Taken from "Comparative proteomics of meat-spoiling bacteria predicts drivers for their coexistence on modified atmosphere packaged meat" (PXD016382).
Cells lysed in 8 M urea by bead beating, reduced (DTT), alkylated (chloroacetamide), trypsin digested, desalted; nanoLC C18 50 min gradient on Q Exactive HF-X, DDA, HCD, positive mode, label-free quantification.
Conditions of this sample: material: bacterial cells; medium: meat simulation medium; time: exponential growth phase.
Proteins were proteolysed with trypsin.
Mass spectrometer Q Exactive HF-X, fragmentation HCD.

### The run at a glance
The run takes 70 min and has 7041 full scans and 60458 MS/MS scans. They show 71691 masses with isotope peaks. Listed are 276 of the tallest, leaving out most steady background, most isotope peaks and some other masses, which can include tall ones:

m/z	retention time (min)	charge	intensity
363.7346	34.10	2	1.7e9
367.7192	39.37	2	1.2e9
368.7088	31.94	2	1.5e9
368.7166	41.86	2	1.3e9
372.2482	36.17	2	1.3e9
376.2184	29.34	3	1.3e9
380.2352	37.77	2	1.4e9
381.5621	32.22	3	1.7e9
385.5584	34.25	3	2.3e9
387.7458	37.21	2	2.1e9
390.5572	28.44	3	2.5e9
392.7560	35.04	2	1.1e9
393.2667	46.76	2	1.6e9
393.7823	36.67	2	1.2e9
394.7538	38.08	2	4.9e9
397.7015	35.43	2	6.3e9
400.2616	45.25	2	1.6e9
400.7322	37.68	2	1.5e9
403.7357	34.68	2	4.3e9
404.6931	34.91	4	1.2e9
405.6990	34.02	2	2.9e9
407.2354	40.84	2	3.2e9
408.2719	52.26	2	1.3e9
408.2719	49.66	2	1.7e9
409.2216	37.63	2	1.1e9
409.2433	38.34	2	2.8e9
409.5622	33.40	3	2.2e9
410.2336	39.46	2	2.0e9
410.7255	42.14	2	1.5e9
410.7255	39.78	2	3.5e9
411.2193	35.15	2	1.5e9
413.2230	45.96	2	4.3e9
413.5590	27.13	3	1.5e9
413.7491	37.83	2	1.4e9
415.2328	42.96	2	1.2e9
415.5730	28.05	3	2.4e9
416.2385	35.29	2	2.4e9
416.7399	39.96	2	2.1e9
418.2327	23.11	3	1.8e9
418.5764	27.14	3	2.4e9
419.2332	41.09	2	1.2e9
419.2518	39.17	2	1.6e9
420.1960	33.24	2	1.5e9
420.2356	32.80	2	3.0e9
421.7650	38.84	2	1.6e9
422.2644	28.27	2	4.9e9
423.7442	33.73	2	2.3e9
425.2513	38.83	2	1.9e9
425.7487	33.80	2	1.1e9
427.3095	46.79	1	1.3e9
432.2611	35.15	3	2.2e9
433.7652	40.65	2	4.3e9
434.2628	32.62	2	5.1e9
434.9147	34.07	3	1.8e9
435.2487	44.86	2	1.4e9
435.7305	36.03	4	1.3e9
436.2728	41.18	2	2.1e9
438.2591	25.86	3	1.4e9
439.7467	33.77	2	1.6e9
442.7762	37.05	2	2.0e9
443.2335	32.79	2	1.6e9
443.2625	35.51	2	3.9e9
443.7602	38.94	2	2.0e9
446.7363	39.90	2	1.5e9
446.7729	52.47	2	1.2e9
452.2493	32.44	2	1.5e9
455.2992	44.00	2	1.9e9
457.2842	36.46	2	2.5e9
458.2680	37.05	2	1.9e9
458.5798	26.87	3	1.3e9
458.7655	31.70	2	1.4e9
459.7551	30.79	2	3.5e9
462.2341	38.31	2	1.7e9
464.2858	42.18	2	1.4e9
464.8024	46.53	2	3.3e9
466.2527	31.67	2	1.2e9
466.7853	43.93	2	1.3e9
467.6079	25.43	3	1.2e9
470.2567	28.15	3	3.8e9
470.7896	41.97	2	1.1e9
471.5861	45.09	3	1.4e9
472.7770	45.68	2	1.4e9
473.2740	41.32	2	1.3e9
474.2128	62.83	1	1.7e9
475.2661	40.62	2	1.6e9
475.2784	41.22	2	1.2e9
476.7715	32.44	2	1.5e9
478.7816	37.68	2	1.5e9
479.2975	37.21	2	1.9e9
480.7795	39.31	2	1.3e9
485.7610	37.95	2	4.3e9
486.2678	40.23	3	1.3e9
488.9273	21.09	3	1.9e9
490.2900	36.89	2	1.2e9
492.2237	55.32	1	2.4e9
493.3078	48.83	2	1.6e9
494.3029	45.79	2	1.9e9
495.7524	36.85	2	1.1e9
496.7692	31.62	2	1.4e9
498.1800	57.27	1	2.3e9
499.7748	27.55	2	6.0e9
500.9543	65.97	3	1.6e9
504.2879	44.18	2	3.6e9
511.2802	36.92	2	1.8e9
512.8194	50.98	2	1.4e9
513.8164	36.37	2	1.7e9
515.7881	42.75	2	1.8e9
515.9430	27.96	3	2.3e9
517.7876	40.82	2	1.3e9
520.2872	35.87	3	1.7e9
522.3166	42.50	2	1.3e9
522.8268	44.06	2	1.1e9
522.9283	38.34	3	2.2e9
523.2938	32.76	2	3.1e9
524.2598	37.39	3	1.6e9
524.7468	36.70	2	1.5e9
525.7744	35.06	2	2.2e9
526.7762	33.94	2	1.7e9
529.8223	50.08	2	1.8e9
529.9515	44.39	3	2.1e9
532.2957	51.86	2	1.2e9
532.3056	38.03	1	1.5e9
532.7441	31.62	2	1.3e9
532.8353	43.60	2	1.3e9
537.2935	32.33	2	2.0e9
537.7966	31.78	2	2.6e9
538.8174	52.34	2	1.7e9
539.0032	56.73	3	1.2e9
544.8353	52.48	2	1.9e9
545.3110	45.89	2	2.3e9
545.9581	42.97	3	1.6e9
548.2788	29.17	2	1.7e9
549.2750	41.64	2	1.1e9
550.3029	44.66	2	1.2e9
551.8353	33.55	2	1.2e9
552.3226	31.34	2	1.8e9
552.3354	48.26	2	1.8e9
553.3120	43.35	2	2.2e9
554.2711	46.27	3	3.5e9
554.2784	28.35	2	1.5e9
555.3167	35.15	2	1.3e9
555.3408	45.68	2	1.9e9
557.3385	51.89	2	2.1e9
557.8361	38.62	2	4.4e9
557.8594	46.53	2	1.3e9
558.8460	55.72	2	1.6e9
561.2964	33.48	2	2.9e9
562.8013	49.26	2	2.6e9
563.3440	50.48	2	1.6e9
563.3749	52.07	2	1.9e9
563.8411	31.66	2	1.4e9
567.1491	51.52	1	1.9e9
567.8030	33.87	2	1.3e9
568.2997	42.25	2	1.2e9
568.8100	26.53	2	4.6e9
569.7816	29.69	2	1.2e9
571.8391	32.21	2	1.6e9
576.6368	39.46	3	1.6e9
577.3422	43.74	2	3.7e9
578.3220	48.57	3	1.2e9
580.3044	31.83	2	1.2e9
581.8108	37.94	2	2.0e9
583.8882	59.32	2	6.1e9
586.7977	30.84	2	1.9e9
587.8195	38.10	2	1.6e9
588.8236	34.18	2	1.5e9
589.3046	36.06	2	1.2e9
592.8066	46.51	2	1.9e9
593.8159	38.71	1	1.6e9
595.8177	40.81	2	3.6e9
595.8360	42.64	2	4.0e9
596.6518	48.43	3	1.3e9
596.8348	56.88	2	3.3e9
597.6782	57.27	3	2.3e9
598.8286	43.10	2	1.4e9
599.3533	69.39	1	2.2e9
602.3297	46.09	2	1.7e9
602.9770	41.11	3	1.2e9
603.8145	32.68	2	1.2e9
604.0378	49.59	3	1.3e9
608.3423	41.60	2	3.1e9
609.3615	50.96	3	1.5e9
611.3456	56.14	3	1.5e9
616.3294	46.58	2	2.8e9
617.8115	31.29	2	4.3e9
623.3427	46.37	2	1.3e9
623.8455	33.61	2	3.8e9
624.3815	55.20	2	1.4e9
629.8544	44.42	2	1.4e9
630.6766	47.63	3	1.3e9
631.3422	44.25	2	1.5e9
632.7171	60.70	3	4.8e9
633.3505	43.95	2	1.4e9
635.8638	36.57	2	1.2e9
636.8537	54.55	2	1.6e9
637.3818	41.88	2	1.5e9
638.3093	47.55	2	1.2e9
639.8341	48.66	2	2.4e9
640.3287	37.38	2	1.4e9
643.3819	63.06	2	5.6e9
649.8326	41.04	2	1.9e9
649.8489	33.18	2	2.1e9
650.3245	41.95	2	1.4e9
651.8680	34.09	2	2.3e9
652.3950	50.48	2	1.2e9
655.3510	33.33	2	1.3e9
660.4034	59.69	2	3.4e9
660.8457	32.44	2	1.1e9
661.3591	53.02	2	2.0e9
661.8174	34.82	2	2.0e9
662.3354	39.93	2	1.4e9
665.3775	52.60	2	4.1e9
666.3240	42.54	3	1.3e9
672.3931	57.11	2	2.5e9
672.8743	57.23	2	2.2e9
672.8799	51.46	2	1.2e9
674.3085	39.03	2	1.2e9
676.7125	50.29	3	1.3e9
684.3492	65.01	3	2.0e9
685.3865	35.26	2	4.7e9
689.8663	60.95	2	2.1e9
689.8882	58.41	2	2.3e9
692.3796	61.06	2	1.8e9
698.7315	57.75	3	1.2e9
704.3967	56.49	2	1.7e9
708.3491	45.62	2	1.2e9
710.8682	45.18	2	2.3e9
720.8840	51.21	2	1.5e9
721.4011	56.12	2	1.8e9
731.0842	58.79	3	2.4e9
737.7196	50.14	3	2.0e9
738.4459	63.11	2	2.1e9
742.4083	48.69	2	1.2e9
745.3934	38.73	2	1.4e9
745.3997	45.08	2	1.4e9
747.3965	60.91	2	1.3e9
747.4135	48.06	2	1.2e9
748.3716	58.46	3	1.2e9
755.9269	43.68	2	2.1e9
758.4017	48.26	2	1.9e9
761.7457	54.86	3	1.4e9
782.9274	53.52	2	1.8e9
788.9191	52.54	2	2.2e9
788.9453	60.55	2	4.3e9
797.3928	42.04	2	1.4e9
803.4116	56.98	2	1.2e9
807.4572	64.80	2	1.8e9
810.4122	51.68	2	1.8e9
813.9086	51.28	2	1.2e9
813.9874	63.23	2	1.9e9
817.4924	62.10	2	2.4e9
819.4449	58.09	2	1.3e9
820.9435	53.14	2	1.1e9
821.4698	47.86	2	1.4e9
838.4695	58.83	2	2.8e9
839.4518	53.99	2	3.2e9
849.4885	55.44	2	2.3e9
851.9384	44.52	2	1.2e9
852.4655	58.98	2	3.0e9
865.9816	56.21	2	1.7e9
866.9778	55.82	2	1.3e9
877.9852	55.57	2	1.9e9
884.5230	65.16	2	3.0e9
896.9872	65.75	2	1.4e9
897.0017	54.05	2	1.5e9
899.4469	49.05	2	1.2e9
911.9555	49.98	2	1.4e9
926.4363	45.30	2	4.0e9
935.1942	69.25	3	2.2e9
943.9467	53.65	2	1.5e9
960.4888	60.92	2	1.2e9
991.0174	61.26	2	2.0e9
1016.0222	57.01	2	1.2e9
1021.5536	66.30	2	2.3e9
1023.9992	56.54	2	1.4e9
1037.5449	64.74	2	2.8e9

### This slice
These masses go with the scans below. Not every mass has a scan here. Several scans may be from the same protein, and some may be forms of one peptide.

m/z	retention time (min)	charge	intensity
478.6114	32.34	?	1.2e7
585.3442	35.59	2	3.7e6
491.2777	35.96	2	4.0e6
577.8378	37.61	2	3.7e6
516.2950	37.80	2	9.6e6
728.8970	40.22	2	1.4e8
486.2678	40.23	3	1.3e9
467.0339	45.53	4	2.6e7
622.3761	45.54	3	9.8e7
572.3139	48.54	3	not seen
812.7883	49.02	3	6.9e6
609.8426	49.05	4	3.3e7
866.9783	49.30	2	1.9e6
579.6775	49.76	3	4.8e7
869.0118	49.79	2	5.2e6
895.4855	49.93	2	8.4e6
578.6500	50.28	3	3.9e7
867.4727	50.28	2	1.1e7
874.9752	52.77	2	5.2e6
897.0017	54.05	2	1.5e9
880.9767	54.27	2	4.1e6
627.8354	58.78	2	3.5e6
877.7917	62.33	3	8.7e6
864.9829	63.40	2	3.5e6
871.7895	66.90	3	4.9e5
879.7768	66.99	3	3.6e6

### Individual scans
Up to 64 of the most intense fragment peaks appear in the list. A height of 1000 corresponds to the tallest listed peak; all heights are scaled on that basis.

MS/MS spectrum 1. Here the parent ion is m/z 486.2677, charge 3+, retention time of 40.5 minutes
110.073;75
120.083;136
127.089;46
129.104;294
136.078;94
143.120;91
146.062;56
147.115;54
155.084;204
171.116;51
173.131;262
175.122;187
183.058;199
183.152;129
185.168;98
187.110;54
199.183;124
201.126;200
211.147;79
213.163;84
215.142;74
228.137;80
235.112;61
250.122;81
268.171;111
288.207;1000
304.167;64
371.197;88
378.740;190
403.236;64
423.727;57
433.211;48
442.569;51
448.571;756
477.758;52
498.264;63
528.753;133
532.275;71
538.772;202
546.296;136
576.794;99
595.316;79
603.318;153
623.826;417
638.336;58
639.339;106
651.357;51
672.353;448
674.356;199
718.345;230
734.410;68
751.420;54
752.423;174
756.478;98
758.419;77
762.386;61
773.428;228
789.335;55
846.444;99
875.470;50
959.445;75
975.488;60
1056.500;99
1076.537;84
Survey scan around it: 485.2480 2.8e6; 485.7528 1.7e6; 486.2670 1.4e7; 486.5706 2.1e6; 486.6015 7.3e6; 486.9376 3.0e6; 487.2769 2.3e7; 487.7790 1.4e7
Explained peaks: 175.122 -> y1, 288.207 -> y2, 403.236 -> y3, 532.275 -> y4, 603.318 -> y5, 718.345 -> y6, 846.444 -> y7, 423.727 -> y7(2+), 975.488 -> y8, 1076.537 -> y9, 538.772 -> y9(2+), 595.316 -> y10(2+), 623.826 -> y11(2+), 672.353 -> y12(2+), 448.571 -> y12(3+), 211.147 -> b2, 268.171 -> b3, 183.152 -> a2, 498.264 -> PGITE internal
Peptide call: LPGITEKDAEDIR, 99%
From: Pyruvate kinase (pyk, A0A1D2LXA8)

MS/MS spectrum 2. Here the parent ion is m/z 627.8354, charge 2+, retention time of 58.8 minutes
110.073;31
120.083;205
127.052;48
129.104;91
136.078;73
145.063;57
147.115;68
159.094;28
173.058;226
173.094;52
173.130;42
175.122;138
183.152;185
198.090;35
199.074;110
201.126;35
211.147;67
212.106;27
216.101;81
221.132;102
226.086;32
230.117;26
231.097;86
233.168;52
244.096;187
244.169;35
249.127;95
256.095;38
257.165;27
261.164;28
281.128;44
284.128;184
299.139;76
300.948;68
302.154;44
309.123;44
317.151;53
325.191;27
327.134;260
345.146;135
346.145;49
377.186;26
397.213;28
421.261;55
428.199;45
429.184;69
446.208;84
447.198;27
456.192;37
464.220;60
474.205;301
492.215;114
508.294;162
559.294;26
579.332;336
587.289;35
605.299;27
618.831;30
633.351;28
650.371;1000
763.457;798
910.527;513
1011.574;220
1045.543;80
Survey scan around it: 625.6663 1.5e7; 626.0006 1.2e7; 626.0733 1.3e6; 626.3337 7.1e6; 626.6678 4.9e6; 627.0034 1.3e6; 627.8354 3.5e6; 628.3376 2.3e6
Explained peaks: 175.122 -> y1, 421.261 -> y3, 508.294 -> y4, 579.332 -> y5, 650.371 -> y6, 763.457 -> y7, 910.527 -> y8, 1011.574 -> y9, 173.058 -> b2, 244.096 -> b3, 345.146 -> b4, 492.215 -> b5, 605.299 -> b6, 257.165 -> y2-NH3, 226.086 -> b3-H2O, 327.134 -> b4-H2O, 474.205 -> b5-H2O, 587.289 -> b6-H2O, 145.063 -> a2, 216.101 -> a3, 317.151 -> a4, 464.220 -> a5, 618.831 -> parent-H2O(2+), 173.094 -> AT internal, 212.106 -> GAT-H2O internal, 221.132 -> TF-CO internal, 230.117 -> GAT internal, 233.168 -> FI-CO internal, 249.127 -> TF internal, 261.164 -> FI internal, 377.186 -> GATF internal, 120.083 -> F immonium
Peptide call: N(+0.98)GATFIAASFVR, 99%
From: Pyruvate kinase (pyk, A0A1D2LXA8)

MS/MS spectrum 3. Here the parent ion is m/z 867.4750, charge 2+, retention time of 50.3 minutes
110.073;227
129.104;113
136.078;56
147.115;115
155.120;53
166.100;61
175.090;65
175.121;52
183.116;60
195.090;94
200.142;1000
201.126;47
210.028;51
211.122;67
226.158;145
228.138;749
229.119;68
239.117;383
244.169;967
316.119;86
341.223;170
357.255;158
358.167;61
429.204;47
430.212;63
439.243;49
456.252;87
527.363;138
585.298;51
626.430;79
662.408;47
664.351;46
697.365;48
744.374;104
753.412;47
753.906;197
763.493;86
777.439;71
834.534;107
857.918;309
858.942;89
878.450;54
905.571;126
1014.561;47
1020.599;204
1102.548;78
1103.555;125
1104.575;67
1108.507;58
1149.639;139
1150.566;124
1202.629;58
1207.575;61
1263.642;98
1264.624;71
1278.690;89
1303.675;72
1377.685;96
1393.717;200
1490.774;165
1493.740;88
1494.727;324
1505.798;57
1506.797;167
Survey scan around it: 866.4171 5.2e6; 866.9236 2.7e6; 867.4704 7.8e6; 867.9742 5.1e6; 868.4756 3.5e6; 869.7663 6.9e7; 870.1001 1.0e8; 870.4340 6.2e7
Explained peaks: 147.115 -> y1, 244.169 -> y2, 357.255 -> y3, 527.363 -> y5, 626.430 -> y6, 763.493 -> y7, 834.534 -> y8, 905.571 -> y9, 1020.599 -> y10, 1149.639 -> y11, 1278.690 -> y12, 1393.717 -> y13, 697.365 -> y13(2+), 1506.797 -> y14, 753.906 -> y14(2+), 228.138 -> b2, 341.223 -> b3, 456.252 -> b4, 585.298 -> b5, 1108.507 -> b10, 1207.575 -> b11, 1377.685 -> b13, 1490.774 -> b14, 129.104 -> y1-H2O, 226.158 -> y2-H2O, 200.142 -> a2, 316.119 -> EN(+0.98)A internal, 358.167 -> LDE internal, 110.073 -> H immonium
Peptide call: NILDEEN(+0.98)AAHVGIIPK, 99%
From: Pyruvate kinase (pyk, A0A1D2LXA8)

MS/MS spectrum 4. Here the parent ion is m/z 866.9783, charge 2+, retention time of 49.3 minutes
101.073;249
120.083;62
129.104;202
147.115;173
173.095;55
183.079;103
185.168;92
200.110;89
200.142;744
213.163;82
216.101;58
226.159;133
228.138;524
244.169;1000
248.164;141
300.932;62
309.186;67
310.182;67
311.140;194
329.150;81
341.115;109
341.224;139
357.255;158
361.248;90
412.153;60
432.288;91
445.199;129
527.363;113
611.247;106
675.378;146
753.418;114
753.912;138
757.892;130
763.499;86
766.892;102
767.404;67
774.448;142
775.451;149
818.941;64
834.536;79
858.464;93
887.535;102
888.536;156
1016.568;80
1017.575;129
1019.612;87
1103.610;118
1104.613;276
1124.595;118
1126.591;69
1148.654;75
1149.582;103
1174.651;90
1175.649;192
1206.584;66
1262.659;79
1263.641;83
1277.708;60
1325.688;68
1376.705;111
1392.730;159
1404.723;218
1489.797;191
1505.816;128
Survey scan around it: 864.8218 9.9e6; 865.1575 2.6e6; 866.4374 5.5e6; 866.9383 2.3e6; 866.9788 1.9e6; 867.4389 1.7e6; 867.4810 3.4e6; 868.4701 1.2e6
Relative to scan 3, this peptide measures about 0.99 Da lighter. The peaks in common include scan 3's b2, b3, y1, y2, y3, y5, y7 and y8. Moved by the same mass: scan 3's b11 to 1206.584, b13 to 1376.705, b14 to 1489.797, y10 to 1019.612, y11 to 1148.654.
Explained peaks: 147.115 -> y1, 244.169 -> y2, 357.255 -> y3, 527.363 -> y5, 763.499 -> y7, 834.536 -> y8, 1019.612 -> y10, 1148.654 -> y11, 1277.708 -> y12, 1392.730 -> y13, 1505.816 -> y14, 753.418 -> y14(2+), 228.138 -> b2, 341.224 -> b3, 1206.584 -> b11, 1376.705 -> b13, 1489.797 -> b14, 129.104 -> y1-H2O, 226.159 -> y2-H2O, 888.536 -> y9-NH3, 200.142 -> a2, 858.464 -> parent-NH3(2+)
Peptide call: NILDEENAAHVGIIPK, 99%
From: Pyruvate kinase (pyk, A0A1D2LXA8)

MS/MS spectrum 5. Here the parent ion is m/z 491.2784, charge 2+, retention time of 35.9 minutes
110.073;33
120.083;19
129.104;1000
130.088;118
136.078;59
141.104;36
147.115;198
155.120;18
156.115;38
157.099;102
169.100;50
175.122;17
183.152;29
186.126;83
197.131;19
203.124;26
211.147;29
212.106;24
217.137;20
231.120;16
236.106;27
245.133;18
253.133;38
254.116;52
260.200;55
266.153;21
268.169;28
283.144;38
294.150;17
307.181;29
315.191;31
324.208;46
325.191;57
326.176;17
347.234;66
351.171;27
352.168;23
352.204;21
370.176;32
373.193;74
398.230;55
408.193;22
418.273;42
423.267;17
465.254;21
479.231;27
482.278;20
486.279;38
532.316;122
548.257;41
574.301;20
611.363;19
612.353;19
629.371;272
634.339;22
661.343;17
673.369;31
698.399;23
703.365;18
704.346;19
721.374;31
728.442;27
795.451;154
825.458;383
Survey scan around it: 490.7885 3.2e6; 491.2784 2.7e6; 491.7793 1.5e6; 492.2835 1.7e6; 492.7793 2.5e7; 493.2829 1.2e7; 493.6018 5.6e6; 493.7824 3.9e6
Explained peaks: 147.115 -> y1, 260.200 -> y2, 347.234 -> y3, 418.273 -> y4, 532.316 -> y5, 629.371 -> y6, 315.191 -> y6(2+), 728.442 -> y7, 825.458 -> y8, 157.099 -> b2, 254.116 -> b3, 130.088 -> y1-NH3, 611.363 -> y6-H2O, 236.106 -> b3-H2O, 704.346 -> b8-H2O, 129.104 -> a2, 482.278 -> parent-H2O(2+), 197.131 -> VP internal, 212.106 -> PN internal, 283.144 -> PNA internal, 294.150 -> N(-17.03)VP internal, 370.176 -> PNAS internal, 408.193 -> N(-17.03)VPN internal
Peptide call: GVN(-17.03)VPNASIK, 90%
From: Pyruvate kinase (pyk, A0A1D2LXA8)

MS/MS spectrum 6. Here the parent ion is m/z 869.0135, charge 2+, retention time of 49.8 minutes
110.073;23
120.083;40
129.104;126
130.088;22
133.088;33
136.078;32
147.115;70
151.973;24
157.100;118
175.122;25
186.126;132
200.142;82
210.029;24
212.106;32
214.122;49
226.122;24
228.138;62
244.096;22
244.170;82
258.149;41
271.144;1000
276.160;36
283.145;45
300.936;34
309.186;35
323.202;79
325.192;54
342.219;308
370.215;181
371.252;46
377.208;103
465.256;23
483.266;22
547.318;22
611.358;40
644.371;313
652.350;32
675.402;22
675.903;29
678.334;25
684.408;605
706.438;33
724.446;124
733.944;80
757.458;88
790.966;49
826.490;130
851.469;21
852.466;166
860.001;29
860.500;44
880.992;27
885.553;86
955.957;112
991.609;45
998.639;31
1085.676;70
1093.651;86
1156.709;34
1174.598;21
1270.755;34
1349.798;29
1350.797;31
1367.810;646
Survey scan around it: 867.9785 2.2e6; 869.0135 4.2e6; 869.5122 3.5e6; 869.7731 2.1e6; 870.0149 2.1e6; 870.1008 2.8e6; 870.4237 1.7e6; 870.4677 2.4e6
Explained peaks: 147.115 -> y1, 276.160 -> y2, 377.208 -> y3, 547.318 -> y5, 644.371 -> y6, 757.458 -> y7, 885.553 -> y8, 998.639 -> y9, 1085.676 -> y10, 1156.709 -> y11, 1270.755 -> y12, 1367.810 -> y13, 684.408 -> y13(2+), 733.944 -> y14(2+), 790.966 -> y15(2+), 157.100 -> b2, 271.144 -> b3, 370.215 -> b4, 652.350 -> b7, 852.466 -> b9, 1093.651 -> b11, 130.088 -> y1-NH3, 258.149 -> y2-H2O, 1349.798 -> y13-H2O, 675.402 -> y13-H2O(2+), 129.104 -> a2, 342.219 -> a4, 860.001 -> parent-H2O(2+), 860.500 -> parent-NH3(2+), 186.126 -> VN-CO internal, 212.106 -> PN internal, 214.122 -> VN internal, 283.145 -> PNA internal, 483.266 -> PNASI internal, 611.358 -> PNASIK internal, 675.903 -> y13-H2O(2+) iso1, 1350.797 -> y13-H2O iso1
Peptide call: GVNVPNASIKLPGITEK, 99%
From: Pyruvate kinase (pyk, A0A1D2LXA8)

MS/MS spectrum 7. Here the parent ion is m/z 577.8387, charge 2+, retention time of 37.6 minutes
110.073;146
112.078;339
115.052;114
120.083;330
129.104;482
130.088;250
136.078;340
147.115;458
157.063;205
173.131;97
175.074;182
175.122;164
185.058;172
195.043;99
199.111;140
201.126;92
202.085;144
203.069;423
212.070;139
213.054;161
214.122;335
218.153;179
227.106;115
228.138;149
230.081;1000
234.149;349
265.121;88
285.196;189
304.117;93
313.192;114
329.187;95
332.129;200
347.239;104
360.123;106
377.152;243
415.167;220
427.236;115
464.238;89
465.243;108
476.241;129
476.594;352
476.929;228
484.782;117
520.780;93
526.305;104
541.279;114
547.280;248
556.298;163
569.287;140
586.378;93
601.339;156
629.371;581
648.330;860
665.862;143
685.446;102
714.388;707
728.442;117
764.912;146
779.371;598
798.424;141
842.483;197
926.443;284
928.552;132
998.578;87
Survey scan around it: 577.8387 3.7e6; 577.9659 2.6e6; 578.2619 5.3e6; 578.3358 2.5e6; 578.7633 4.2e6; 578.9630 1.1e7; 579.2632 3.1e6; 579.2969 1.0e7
Compared with scan 5, this peptide measures about 173.12 Da heavier. Recurring here: scan 5's y1, y6 and y7. Moved by the same mass: that scan's b3 to 427.236 (b4 here), y8 to 998.578 (y10 here).
Explained peaks: 147.115 -> y1, 629.371 -> y6, 728.442 -> y7, 842.483 -> y8, 998.578 -> y10, 214.122 -> b2, 313.192 -> b3, 427.236 -> b4, 526.305 -> b5, 130.088 -> y1-NH3, 129.104 -> a1, 285.196 -> a3
Peptide call: K(+27.99)GVNVPNASIK, 90%
From: Pyruvate kinase (pyk, A0A1D2LXA8)

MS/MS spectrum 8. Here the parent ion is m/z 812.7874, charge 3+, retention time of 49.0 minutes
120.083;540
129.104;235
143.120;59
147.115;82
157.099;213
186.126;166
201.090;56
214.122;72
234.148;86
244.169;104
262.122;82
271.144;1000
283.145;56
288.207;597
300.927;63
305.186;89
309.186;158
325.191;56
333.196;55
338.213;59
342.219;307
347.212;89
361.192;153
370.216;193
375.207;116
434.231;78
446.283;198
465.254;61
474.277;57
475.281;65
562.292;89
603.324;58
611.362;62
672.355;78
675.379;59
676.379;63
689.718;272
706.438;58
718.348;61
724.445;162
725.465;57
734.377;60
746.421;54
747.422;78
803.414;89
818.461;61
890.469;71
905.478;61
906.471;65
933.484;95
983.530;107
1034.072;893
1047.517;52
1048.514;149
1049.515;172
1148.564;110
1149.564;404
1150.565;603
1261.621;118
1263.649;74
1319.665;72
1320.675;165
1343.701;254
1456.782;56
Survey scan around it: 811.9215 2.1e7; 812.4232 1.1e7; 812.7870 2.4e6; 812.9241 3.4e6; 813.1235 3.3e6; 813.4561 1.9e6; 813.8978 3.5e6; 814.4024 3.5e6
Against scan 6, the neutral mass is about 699.33 Da heavier. Shared peaks include scan 6's b2, b3 and b4. Shifted by that mass, divided by the ion's charge: scan 6's y6 to 1343.701 (y12 here), y7 to 1456.782 (y13 here), y13(2+) to 1034.072 (y19(2+) here).
Explained peaks: 288.207 -> y2, 603.324 -> y5, 718.348 -> y6, 1343.701 -> y12, 672.355 -> y12(2+), 1456.782 -> y13, 1034.072 -> y19(2+), 157.099 -> b2, 271.144 -> b3, 370.216 -> b4, 129.104 -> a2, 342.219 -> a4, 283.145 -> PNA internal, 611.362 -> PNASIK internal
Peptide call: GVNVPNASIKLPGITEKDAEDIR, 90%
From: Pyruvate kinase (pyk, A0A1D2LXA8)
Probable co-eluting peptide: VGFGITDDAAIQEASK/2 at m/z 811.42, with 147.115 -> y1, 234.148 -> y2, 305.186 -> y3, 361.192 -> b4, 434.231 -> y4, 474.277 -> b5, 562.292 -> y5, 675.379 -> y6, 1047.517 -> y10, 1148.564 -> y11

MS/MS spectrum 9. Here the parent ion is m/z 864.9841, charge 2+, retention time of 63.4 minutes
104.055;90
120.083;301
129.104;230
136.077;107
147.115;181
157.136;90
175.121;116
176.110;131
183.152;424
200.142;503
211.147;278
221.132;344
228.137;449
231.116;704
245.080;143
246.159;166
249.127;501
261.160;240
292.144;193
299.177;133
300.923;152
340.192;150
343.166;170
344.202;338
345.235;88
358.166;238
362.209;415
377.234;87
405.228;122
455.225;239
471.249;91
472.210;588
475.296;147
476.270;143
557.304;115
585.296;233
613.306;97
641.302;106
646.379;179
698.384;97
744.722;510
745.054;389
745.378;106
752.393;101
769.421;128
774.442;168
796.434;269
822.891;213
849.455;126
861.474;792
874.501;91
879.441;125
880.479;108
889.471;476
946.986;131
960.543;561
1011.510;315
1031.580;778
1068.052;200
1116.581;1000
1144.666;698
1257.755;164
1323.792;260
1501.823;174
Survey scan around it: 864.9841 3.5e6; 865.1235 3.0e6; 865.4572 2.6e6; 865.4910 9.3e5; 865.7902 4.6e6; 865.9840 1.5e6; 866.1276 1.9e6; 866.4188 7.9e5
Explained peaks: 175.121 -> y1, 246.159 -> y2, 476.270 -> y4, 646.379 -> y6, 774.442 -> y7, 861.474 -> y8, 960.543 -> y9, 1031.580 -> y10, 1144.666 -> y11, 1257.755 -> y12, 1501.823 -> y14, 228.137 -> b2, 343.166 -> b3, 472.210 -> b4, 585.296 -> b5, 698.384 -> b6, 769.421 -> b7, 752.393 -> b7-NH3, 200.142 -> a2, 557.304 -> a5, 299.177 -> QGL internal, 344.202 -> LMV internal, 358.166 -> IDE internal, 471.249 -> IDEI internal, 104.055 -> M immonium
Peptide call: NIDEILAVSQGLMVAR, 99%
From: Pyruvate kinase (pyk, A0A1D2LXA8)

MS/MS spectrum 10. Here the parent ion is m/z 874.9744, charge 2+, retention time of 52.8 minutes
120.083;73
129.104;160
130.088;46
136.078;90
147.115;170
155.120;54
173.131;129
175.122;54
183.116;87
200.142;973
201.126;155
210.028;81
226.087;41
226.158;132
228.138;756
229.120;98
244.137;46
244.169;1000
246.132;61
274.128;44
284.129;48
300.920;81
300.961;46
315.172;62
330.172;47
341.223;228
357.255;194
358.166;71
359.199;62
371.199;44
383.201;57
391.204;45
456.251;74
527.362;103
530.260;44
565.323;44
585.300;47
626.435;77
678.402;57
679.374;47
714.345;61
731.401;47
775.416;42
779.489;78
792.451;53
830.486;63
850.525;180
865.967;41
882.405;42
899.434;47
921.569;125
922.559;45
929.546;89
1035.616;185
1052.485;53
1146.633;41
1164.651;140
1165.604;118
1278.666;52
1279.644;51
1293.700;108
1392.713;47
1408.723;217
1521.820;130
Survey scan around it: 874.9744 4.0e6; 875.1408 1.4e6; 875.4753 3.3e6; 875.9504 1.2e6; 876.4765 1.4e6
Compared with scan 4, the neutral mass is about 15.99 Da heavier. The peaks in common include scan 4's b2, b3, y1, y2, y3 and y5. Moved by the same mass: scan 4's b13 to 1392.713, y7 to 779.489, y8 to 850.525, y10 to 1035.616, y11 to 1164.651.
Explained peaks: 147.115 -> y1, 244.169 -> y2, 357.255 -> y3, 527.362 -> y5, 626.435 -> y6, 779.489 -> y7, 850.525 -> y8, 921.569 -> y9, 1035.616 -> y10, 1164.651 -> y11, 1293.700 -> y12, 1408.723 -> y13, 1521.820 -> y14, 228.138 -> b2, 341.223 -> b3, 456.251 -> b4, 585.300 -> b5, 714.345 -> b6, 899.434 -> b8, 1392.713 -> b13, 129.104 -> y1-H2O, 130.088 -> y1-NH3, 226.158 -> y2-H2O, 1146.633 -> y11-H2O, 882.405 -> b8-NH3, 200.142 -> a2, 865.967 -> parent-H2O(2+), 201.126 -> LD-CO internal, 229.120 -> LD internal, 358.166 -> LDE internal
Peptide call: NILDEENAAH(+15.99)VGIIPK, 90%
From: Pyruvate kinase (pyk, A0A1D2LXA8)

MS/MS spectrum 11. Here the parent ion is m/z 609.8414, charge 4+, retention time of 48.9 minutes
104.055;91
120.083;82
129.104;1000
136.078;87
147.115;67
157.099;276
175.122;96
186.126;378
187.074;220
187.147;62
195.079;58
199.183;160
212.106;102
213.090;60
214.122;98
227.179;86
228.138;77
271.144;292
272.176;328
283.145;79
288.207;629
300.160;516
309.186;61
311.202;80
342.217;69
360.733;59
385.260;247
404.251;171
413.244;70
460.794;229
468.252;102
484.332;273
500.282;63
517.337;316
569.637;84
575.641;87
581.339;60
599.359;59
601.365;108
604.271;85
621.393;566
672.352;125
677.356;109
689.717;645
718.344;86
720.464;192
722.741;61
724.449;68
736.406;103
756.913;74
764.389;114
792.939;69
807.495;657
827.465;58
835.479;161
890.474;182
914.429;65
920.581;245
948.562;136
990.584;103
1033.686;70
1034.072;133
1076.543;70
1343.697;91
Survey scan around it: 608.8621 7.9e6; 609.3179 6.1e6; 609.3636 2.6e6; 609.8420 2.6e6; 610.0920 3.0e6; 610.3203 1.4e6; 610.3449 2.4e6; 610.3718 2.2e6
Same neutral mass as scan 8, in a different charge state and at about the same time. Recurring here: that scan's b2, b3, y2, y6, y12, y12(2+) and y19(2+).
Explained peaks: 175.122 -> y1, 288.207 -> y2, 718.344 -> y6, 1076.543 -> y9, 1343.697 -> y12, 672.352 -> y12(2+), 792.939 -> y14(2+), 1034.072 -> y19(2+), 689.717 -> y19(3+), 722.741 -> y20(3+), 157.099 -> b2, 271.144 -> b3, 129.104 -> a2, 283.145 -> PNA internal
Peptide call: GVNVPNASIKLPGITEKDAEDIR, 90%
From: Pyruvate kinase (pyk, A0A1D2LXA8)

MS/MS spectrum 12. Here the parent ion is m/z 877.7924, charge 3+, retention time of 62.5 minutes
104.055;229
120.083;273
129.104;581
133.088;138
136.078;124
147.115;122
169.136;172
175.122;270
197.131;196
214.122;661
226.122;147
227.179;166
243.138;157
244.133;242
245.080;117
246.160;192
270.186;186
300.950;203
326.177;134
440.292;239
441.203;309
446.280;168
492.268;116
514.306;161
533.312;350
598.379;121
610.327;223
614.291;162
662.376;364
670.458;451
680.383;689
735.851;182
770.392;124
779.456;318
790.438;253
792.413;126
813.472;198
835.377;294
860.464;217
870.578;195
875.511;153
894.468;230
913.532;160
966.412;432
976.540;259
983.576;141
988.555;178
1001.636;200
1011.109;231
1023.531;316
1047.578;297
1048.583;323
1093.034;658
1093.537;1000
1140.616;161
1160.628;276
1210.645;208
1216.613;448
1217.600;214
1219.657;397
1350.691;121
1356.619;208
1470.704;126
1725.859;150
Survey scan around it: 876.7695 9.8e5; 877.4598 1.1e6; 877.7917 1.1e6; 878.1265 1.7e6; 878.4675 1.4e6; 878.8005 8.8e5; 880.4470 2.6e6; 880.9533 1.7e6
Explained peaks: 175.122 -> y1, 246.160 -> y2, 492.268 -> y4, 662.376 -> y6, 790.438 -> y7, 976.540 -> y9, 1047.578 -> y10, 243.138 -> b2, 614.291 -> b5, 1356.619 -> b12, 598.379 -> y6-CH4SO, 813.472 -> y8-CH4SO, 983.576 -> y10-CH4SO, 104.055 -> M immonium, 1048.583 -> y10 iso1
Peptide call: IENQEGVDNIDEILAVSQGLM(+15.99)VAR with an M+2 precursor, 90%
From: Pyruvate kinase (pyk, A0A1D2LXA8)

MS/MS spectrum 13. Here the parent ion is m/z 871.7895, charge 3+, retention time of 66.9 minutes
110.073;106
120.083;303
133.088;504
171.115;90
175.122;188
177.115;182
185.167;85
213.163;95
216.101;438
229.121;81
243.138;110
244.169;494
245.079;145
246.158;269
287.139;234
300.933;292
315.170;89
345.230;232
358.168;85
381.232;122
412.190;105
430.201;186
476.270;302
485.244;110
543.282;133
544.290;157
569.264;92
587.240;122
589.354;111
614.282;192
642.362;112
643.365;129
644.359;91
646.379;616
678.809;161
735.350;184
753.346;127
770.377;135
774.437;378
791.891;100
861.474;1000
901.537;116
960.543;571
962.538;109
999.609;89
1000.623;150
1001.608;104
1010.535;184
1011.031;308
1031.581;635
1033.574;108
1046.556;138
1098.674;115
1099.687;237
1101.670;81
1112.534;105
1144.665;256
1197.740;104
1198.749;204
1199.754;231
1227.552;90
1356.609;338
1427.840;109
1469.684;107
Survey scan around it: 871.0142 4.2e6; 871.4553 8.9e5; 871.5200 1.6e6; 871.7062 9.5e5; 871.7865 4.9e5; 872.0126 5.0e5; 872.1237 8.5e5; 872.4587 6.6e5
Relative to scan 9, this peptide measures about 884.39 Da heavier. Shared peaks include scan 9's y2, y4, y6, y7, y8, y9, y10 and y11. Moved by the same mass: that scan's b2 to 1112.534 (b10 here), b3 to 1227.552 (b11 here), b4 to 1356.609 (b12 here), b5 to 1469.684 (b13 here).
Explained peaks: 175.122 -> y1, 246.158 -> y2, 345.230 -> y3, 476.270 -> y4, 589.354 -> y5, 646.379 -> y6, 774.437 -> y7, 861.474 -> y8, 960.543 -> y9, 1031.581 -> y10, 1144.665 -> y11, 243.138 -> b2, 485.244 -> b4, 614.282 -> b5, 770.377 -> b7, 1112.534 -> b10, 1227.552 -> b11, 1356.609 -> b12, 1469.684 -> b13, 753.346 -> b7-NH3, 171.115 -> AV internal, 216.101 -> SQ internal, 229.121 -> ID internal, 245.079 -> DE internal, 315.170 -> VSQ internal, 358.168 -> IDE internal
Peptide call: IENQEGVDNIDEILAVSQGLMVAR, 99%
From: Pyruvate kinase (pyk, A0A1D2LXA8)

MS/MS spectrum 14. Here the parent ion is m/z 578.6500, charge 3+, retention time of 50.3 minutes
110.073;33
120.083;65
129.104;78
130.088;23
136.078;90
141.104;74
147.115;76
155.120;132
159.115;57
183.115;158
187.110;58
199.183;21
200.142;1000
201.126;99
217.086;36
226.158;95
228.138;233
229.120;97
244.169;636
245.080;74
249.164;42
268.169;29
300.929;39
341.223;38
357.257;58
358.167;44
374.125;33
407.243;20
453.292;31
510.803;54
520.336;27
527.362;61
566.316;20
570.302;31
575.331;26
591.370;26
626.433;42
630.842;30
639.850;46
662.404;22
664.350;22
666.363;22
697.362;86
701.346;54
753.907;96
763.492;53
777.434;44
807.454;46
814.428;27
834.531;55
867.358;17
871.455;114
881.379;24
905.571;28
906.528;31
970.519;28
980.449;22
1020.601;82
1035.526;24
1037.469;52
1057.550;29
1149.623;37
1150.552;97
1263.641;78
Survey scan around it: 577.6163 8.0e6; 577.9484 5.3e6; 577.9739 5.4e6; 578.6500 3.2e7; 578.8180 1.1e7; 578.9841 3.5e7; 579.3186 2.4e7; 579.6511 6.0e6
Same neutral mass as scan 3, in a different charge state and at about the same time. Shared peaks include scan 3's y5, y6, y7, y8, y9, y10, y13(2+) and y14(2+).
Explained peaks: 147.115 -> y1, 244.169 -> y2, 357.257 -> y3, 527.362 -> y5, 626.433 -> y6, 763.492 -> y7, 834.531 -> y8, 905.571 -> y9, 453.292 -> y9(2+), 1020.601 -> y10, 510.803 -> y10(2+), 575.331 -> y11(2+), 639.850 -> y12(2+), 697.362 -> y13(2+), 753.907 -> y14(2+), 228.138 -> b2, 341.223 -> b3, 129.104 -> y1-H2O, 130.088 -> y1-NH3, 226.158 -> y2-H2O, 566.316 -> y11-H2O(2+), 630.842 -> y12-H2O(2+), 200.142 -> a2, 201.126 -> LD-CO internal, 217.086 -> DE-CO internal, 229.120 -> LD internal, 245.080 -> DE internal, 358.167 -> LDE internal, 374.125 -> DEE internal, 407.243 -> HVGI internal, 110.073 -> H immonium
Peptide call: NILDEEN(+0.98)AAHVGIIPK, 99%
From: Pyruvate kinase (pyk, A0A1D2LXA8)

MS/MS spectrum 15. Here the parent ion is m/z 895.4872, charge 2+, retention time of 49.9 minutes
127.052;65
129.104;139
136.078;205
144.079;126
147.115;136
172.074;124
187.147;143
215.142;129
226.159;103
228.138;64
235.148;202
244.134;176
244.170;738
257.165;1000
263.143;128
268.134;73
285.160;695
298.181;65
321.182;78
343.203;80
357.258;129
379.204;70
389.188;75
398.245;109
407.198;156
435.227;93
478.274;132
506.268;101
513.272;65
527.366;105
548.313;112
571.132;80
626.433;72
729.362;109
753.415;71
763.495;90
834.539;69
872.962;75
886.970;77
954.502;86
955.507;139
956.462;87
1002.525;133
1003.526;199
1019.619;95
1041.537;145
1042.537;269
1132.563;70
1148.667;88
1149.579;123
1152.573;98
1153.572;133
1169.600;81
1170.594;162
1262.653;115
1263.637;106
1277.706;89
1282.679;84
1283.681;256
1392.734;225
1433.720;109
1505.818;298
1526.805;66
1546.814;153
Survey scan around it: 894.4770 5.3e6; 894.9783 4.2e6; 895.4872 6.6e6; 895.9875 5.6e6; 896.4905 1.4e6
Against scan 4, this peptide measures about 57.02 Da heavier. Recurring here: that scan's y7, y8, y10, y11, y12, y13, y14 and y14(2+). Shifted by that mass: that scan's b2 to 285.160, b3 to 398.245, b13 to 1433.720, b14 to 1546.814.
Explained peaks: 147.115 -> y1, 244.170 -> y2, 357.258 -> y3, 527.366 -> y5, 626.433 -> y6, 763.495 -> y7, 834.539 -> y8, 1019.619 -> y10, 1148.667 -> y11, 1277.706 -> y12, 1392.734 -> y13, 1505.818 -> y14, 753.415 -> y14(2+), 172.074 -> b1, 285.160 -> b2, 398.245 -> b3, 513.272 -> b4, 1433.720 -> b13, 1546.814 -> b14, 129.104 -> y1-H2O, 226.159 -> y2-H2O, 268.134 -> b2-NH3, 144.079 -> a1, 257.165 -> a2, 886.970 -> parent-NH3(2+)
Peptide call: (+57.02)-NILDEENAAHVGIIPK, 75%
From: Pyruvate kinase (pyk, A0A1D2LXA8), if the peptide is right

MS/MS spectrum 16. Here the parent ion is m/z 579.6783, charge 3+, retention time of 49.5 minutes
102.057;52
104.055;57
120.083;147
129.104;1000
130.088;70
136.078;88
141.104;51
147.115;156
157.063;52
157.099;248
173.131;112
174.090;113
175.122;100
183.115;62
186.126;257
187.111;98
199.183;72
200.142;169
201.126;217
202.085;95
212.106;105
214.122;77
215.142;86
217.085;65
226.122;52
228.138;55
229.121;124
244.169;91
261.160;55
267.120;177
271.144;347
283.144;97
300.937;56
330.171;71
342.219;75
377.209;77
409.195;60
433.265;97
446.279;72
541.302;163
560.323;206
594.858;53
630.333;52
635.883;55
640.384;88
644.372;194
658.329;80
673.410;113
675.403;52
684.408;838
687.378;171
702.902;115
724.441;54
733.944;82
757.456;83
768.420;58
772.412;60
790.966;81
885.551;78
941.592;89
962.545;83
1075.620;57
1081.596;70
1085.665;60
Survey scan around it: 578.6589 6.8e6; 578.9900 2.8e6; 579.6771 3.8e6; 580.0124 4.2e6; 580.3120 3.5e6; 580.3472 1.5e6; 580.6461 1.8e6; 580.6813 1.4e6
Same neutral mass as scan 6, at another charge and at about the same time. The peaks in common include scan 6's y3, y6, y7, y8, y10, y13(2+), y14(2+) and y15(2+).
Explained peaks: 147.115 -> y1, 377.209 -> y3, 644.372 -> y6, 757.456 -> y7, 885.551 -> y8, 1085.665 -> y10, 635.883 -> y12(2+), 684.408 -> y13(2+), 733.944 -> y14(2+), 790.966 -> y15(2+), 157.099 -> b2, 271.144 -> b3, 130.088 -> y1-NH3, 675.403 -> y13-H2O(2+), 129.104 -> a2, 173.131 -> SI-CO internal, 183.115 -> SI-H2O internal, 186.126 -> VN-CO internal, 201.126 -> SI internal, 212.106 -> PN internal, 214.122 -> VN internal, 215.142 -> IT internal, 283.144 -> PNA internal, 102.057 -> E immonium
Peptide call: GVNVPNASIKLPGITEK, 99%
From: Pyruvate kinase (pyk, A0A1D2LXA8)

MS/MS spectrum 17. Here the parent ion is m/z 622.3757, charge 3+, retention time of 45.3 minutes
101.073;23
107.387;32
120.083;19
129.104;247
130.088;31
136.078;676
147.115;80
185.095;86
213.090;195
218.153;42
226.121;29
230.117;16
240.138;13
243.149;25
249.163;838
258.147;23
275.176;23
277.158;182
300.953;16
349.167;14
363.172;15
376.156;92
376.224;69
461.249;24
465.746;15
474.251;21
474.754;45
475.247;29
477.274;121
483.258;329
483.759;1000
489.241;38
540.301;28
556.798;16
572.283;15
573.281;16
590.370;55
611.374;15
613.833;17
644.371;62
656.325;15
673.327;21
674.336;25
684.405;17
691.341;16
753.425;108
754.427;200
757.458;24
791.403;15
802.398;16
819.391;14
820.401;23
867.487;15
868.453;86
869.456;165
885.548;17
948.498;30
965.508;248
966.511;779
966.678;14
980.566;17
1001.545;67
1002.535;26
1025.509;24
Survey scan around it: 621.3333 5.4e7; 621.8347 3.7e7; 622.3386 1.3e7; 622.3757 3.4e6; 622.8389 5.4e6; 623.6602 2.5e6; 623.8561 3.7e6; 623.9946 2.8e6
Relative to scan 16, this peptide measures about 128.09 Da heavier. Recurring here: that scan's y1, y6, y7, y8 and y13(2+).
Explained peaks: 147.115 -> y1, 644.371 -> y6, 757.458 -> y7, 885.548 -> y8, 684.405 -> y13(2+), 867.487 -> b9, 980.566 -> b10, 611.374 -> b12(2+), 129.104 -> y1-H2O, 130.088 -> y1-NH3, 258.147 -> y2-H2O
Peptide call: KGVNVPNASIKLPGITEK, 90%
From: Pyruvate kinase (pyk, A0A1D2LXA8)
Probable co-eluting peptide: YLPDYLTTQK/2 at m/z 621.33, with 275.176 -> y2, 277.158 -> b2, 376.224 -> y3, 477.274 -> y4, 489.241 -> b4, 753.425 -> y6, 868.453 -> y7, 965.508 -> y8

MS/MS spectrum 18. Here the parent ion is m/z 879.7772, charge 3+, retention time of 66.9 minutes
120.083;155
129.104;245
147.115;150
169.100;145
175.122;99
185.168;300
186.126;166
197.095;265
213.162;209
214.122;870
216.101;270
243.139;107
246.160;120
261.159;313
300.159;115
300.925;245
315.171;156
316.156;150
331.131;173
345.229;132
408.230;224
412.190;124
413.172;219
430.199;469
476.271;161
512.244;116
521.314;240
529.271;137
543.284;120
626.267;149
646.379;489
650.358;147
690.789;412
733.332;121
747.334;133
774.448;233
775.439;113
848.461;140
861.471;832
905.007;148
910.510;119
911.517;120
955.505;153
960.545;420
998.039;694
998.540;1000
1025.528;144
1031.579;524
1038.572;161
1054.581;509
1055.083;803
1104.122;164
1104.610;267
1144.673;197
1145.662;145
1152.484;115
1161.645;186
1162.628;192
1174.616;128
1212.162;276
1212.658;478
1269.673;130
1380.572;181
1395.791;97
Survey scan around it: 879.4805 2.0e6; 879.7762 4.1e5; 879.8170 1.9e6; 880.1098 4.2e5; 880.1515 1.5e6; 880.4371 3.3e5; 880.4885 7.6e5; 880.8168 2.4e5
Explained peaks: 175.122 -> y1, 246.160 -> y2, 345.229 -> y3, 476.271 -> y4, 646.379 -> y6, 774.448 -> y7, 861.471 -> y8, 960.545 -> y9, 1031.579 -> y10, 1144.673 -> y11, 1380.572 -> b12, 315.171 -> VSQ internal
Peptide call: IENQEGVDNIDEILAVSQGLMVAR with an aluminium ion in place of three protons (+23.958 Da) (unlocalised), 40%
From: Pyruvate kinase (pyk, A0A1D2LXA8), if the peptide is right

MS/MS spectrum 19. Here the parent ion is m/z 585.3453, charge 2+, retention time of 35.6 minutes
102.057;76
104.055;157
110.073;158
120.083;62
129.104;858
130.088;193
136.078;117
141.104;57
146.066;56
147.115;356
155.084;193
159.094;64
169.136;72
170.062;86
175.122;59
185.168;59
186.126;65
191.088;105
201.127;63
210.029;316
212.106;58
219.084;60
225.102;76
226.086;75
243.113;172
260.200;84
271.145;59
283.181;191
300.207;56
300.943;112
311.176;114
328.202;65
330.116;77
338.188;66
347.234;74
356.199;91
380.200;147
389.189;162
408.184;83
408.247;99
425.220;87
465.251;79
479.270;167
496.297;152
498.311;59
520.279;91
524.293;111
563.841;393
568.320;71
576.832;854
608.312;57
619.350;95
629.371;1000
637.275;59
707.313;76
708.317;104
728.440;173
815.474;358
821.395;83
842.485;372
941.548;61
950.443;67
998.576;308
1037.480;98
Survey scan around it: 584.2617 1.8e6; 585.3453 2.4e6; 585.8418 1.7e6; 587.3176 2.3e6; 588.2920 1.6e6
Relative to scan 7, the neutral mass is about 15.01 Da heavier. Recurring here: scan 7's y1, y6, y7, y8 and y10. Moved by the same mass: that scan's b3 to 328.202.
Explained peaks: 147.115 -> y1, 260.200 -> y2, 347.234 -> y3, 629.371 -> y6, 728.440 -> y7, 842.485 -> y8, 941.548 -> y9, 998.576 -> y10, 328.202 -> b3, 129.104 -> y1-H2O, 130.088 -> y1-NH3, 212.106 -> b2-NH3, 311.176 -> b3-NH3, 425.220 -> b4-NH3, 524.293 -> b5-NH3, 300.207 -> a3, 576.832 -> parent-NH3(2+), 271.145 -> GVN internal
Peptide call: (+43.01)-KGVNVPNASIK, 90%
From: Pyruvate kinase (pyk, A0A1D2LXA8)

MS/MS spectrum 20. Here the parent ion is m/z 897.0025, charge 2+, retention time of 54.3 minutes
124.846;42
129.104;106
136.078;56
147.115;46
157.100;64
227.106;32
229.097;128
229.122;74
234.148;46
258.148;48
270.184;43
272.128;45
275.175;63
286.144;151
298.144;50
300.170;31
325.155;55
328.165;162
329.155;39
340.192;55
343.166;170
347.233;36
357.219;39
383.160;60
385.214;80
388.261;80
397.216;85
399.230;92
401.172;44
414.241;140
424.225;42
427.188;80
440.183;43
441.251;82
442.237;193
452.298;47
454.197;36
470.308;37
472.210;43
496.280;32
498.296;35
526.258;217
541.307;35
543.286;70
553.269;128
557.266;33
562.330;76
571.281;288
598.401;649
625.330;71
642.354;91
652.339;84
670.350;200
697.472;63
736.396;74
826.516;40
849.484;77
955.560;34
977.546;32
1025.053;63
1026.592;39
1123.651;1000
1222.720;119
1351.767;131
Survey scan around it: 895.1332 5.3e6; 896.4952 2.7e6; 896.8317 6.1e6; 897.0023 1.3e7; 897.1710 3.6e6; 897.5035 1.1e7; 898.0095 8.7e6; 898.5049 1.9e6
Explained peaks: 147.115 -> y1, 275.175 -> y2, 388.261 -> y3, 598.401 -> y5, 697.472 -> y6, 826.516 -> y7, 955.560 -> y8, 1026.592 -> y9, 1123.651 -> y10, 562.330 -> y10(2+), 1222.720 -> y11, 1351.767 -> y12, 286.144 -> b3, 343.166 -> b4, 442.237 -> b5, 571.281 -> b6, 670.350 -> b7, 129.104 -> y1-H2O, 325.155 -> b4-H2O, 424.225 -> b5-H2O, 553.269 -> b6-H2O, 652.339 -> b7-H2O, 258.148 -> a3, 414.241 -> a5, 543.286 -> a6, 642.354 -> a7, 157.100 -> GV internal, 229.122 -> DL internal, 270.184 -> LGV internal, 298.144 -> PAE internal, 385.214 -> DLGV internal, 397.216 -> EVPA internal, 399.230 -> LGVE internal, 427.188 -> PAEE internal, 526.258 -> PAEEV internal
Peptide call: GDLGVEVPAEEVPIIQK, 99%
From: Pyruvate kinase (pyk, A0A1D2LXA8)

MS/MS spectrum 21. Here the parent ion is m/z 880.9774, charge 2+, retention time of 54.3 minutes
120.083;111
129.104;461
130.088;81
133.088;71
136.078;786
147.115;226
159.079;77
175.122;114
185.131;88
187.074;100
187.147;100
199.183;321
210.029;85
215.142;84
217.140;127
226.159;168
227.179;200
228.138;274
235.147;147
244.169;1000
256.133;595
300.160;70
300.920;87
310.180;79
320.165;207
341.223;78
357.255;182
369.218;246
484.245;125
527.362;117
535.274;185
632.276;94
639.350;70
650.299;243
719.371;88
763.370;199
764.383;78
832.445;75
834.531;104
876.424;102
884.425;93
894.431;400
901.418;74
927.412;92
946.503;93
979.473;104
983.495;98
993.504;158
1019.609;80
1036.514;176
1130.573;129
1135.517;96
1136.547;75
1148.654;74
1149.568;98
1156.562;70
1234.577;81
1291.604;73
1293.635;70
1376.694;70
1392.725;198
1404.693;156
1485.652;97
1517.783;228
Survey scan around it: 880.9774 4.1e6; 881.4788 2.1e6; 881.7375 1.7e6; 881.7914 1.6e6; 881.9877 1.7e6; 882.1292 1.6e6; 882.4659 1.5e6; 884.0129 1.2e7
Against scan 4, this peptide measures about 28.00 Da heavier. Recurring here: scan 4's y1, y2, y3, y5, y8, y10, y11 and y13. Moved by the same mass: scan 4's b2 to 256.133, b3 to 369.218, b11 to 1234.577, b13 to 1404.693, b14 to 1517.783.
Explained peaks: 147.115 -> y1, 244.169 -> y2, 357.255 -> y3, 527.362 -> y5, 834.531 -> y8, 1019.609 -> y10, 1148.654 -> y11, 639.350 -> y12(2+), 1392.725 -> y13, 256.133 -> b2, 369.218 -> b3, 484.245 -> b4, 927.412 -> b8, 1135.517 -> b10, 1234.577 -> b11, 1291.604 -> b12, 1404.693 -> b13, 1517.783 -> b14, 129.104 -> y1-H2O, 130.088 -> y1-NH3, 226.159 -> y2-H2O, 228.138 -> a2, 341.223 -> a3, 1376.694 -> a13
Peptide call: (+27.99)-NILDEENAAHVGIIPK, 80%
From: Pyruvate kinase (pyk, A0A1D2LXA8), if the peptide is right

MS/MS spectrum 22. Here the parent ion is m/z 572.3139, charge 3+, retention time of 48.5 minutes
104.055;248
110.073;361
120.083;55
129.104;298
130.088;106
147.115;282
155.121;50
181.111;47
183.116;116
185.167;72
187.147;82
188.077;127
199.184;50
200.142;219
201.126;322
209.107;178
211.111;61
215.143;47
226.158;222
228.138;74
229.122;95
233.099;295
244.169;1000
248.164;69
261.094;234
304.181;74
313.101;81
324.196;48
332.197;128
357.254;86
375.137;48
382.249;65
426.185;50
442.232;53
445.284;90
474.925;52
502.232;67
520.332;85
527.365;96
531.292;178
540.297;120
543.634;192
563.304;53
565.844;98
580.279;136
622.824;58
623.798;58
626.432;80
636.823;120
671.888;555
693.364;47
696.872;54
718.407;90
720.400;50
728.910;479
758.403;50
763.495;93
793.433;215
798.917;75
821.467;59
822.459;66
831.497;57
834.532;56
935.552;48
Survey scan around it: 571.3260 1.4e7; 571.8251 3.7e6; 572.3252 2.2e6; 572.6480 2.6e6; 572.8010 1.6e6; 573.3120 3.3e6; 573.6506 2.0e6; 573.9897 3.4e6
Explained peaks: 147.115 -> y1, 244.169 -> y2, 357.254 -> y3, 527.365 -> y5, 626.432 -> y6, 763.495 -> y7, 382.249 -> y7(2+), 834.532 -> y8, 228.138 -> b2, 129.104 -> y1-H2O, 130.088 -> y1-NH3, 226.158 -> y2-H2O, 211.111 -> b2-NH3, 324.196 -> b3-NH3, 200.142 -> a2, 110.073 -> H immonium
Peptide call: NILD(-18.01)EENAAHVGIIPK, 45%; alternatively NILDE(-18.01)ENAAHVGIIPK, 20%; alternatively NILDEE(-18.01)NAAHVGIIPK, 20%
From: Pyruvate kinase (pyk, A0A1D2LXA8)

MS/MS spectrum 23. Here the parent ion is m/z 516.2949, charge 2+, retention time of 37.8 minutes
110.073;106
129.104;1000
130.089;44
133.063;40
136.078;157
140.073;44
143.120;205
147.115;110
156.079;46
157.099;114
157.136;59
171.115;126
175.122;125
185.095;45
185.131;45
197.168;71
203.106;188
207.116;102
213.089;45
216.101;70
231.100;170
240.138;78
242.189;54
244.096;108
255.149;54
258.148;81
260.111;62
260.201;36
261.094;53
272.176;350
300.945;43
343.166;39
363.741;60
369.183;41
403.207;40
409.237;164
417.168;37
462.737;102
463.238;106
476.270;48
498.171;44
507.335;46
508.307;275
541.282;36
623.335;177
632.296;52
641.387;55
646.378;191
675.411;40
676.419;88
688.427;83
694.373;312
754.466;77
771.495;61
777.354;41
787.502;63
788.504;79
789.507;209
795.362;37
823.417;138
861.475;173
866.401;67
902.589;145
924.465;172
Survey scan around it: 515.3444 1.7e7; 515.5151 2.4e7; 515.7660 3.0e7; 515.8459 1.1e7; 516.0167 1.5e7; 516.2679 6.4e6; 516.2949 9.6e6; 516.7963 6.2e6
Relative to scan 9, this peptide measures about 697.38 Da lighter. Recurring here: scan 9's y1, y4, y6 and y8.
Explained peaks: 175.122 -> y1, 476.270 -> y4, 646.378 -> y6, 861.475 -> y8, 171.115 -> b2, 258.148 -> b3, 240.138 -> b3-H2O, 369.183 -> b4-NH3, 143.120 -> a2
Peptide call: AVSQGLMVAR, 98%
From: Pyruvate kinase (pyk, A0A1D2LXA8)

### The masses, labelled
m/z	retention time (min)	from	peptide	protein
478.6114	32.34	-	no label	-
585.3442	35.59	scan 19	(+43.01)-KGVNVPNASIK	pyk
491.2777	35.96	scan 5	GVN(-17.03)VPNASIK	pyk
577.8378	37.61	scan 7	K(+27.99)GVNVPNASIK	pyk
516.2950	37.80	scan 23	AVSQGLMVAR	pyk
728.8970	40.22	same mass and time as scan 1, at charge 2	LPGITEKDAEDIR	pyk
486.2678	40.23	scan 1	LPGITEKDAEDIR	pyk
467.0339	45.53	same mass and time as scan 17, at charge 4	KGVNVPNASIKLPGITEK	pyk
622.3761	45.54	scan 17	KGVNVPNASIKLPGITEK	pyk
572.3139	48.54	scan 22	NILD(-18.01)EENAAHVGIIPK (site uncertain)	pyk
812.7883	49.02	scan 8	GVNVPNASIKLPGITEKDAEDIR	pyk
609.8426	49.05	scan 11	GVNVPNASIKLPGITEKDAEDIR	pyk
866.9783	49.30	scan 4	NILDEENAAHVGIIPK	pyk
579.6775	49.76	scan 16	GVNVPNASIKLPGITEK	pyk
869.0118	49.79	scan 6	GVNVPNASIKLPGITEK	pyk
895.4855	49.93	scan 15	(+57.02)-NILDEENAAHVGIIPK (uncertain)	pyk, if the peptide is right
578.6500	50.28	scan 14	NILDEEN(+0.98)AAHVGIIPK	pyk
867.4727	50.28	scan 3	NILDEEN(+0.98)AAHVGIIPK	pyk
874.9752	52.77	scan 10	NILDEENAAH(+15.99)VGIIPK	pyk
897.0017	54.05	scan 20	GDLGVEVPAEEVPIIQK	pyk
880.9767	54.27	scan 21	(+27.99)-NILDEENAAHVGIIPK (uncertain)	pyk, if the peptide is right
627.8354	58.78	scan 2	N(+0.98)GATFIAASFVR	pyk
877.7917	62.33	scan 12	IENQEGVDNIDEILAVSQGLM(+15.99)VAR with an M+2 precursor	pyk
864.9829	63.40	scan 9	NIDEILAVSQGLMVAR	pyk
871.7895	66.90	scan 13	IENQEGVDNIDEILAVSQGLMVAR	pyk
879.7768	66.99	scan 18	IENQEGVDNIDEILAVSQGLMVAR with an aluminium ion in place of three protons (+23.958 Da); the site is not settled (only a guess)	pyk, if the peptide is right

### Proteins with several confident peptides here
- Scans 1, 2, 3, 4, 5, 6, 7, 8, 9, 10, 11, 12, 13, 14, 16, 17, 19, 20, 22 and 23: 12 peptides of Pyruvate kinase (pyk, A0A1D2LXA8). These scans cover residues 157-180, 185-196 and 206-262 of its 474 residues. Scans 15, 18 and 21 may belong here too.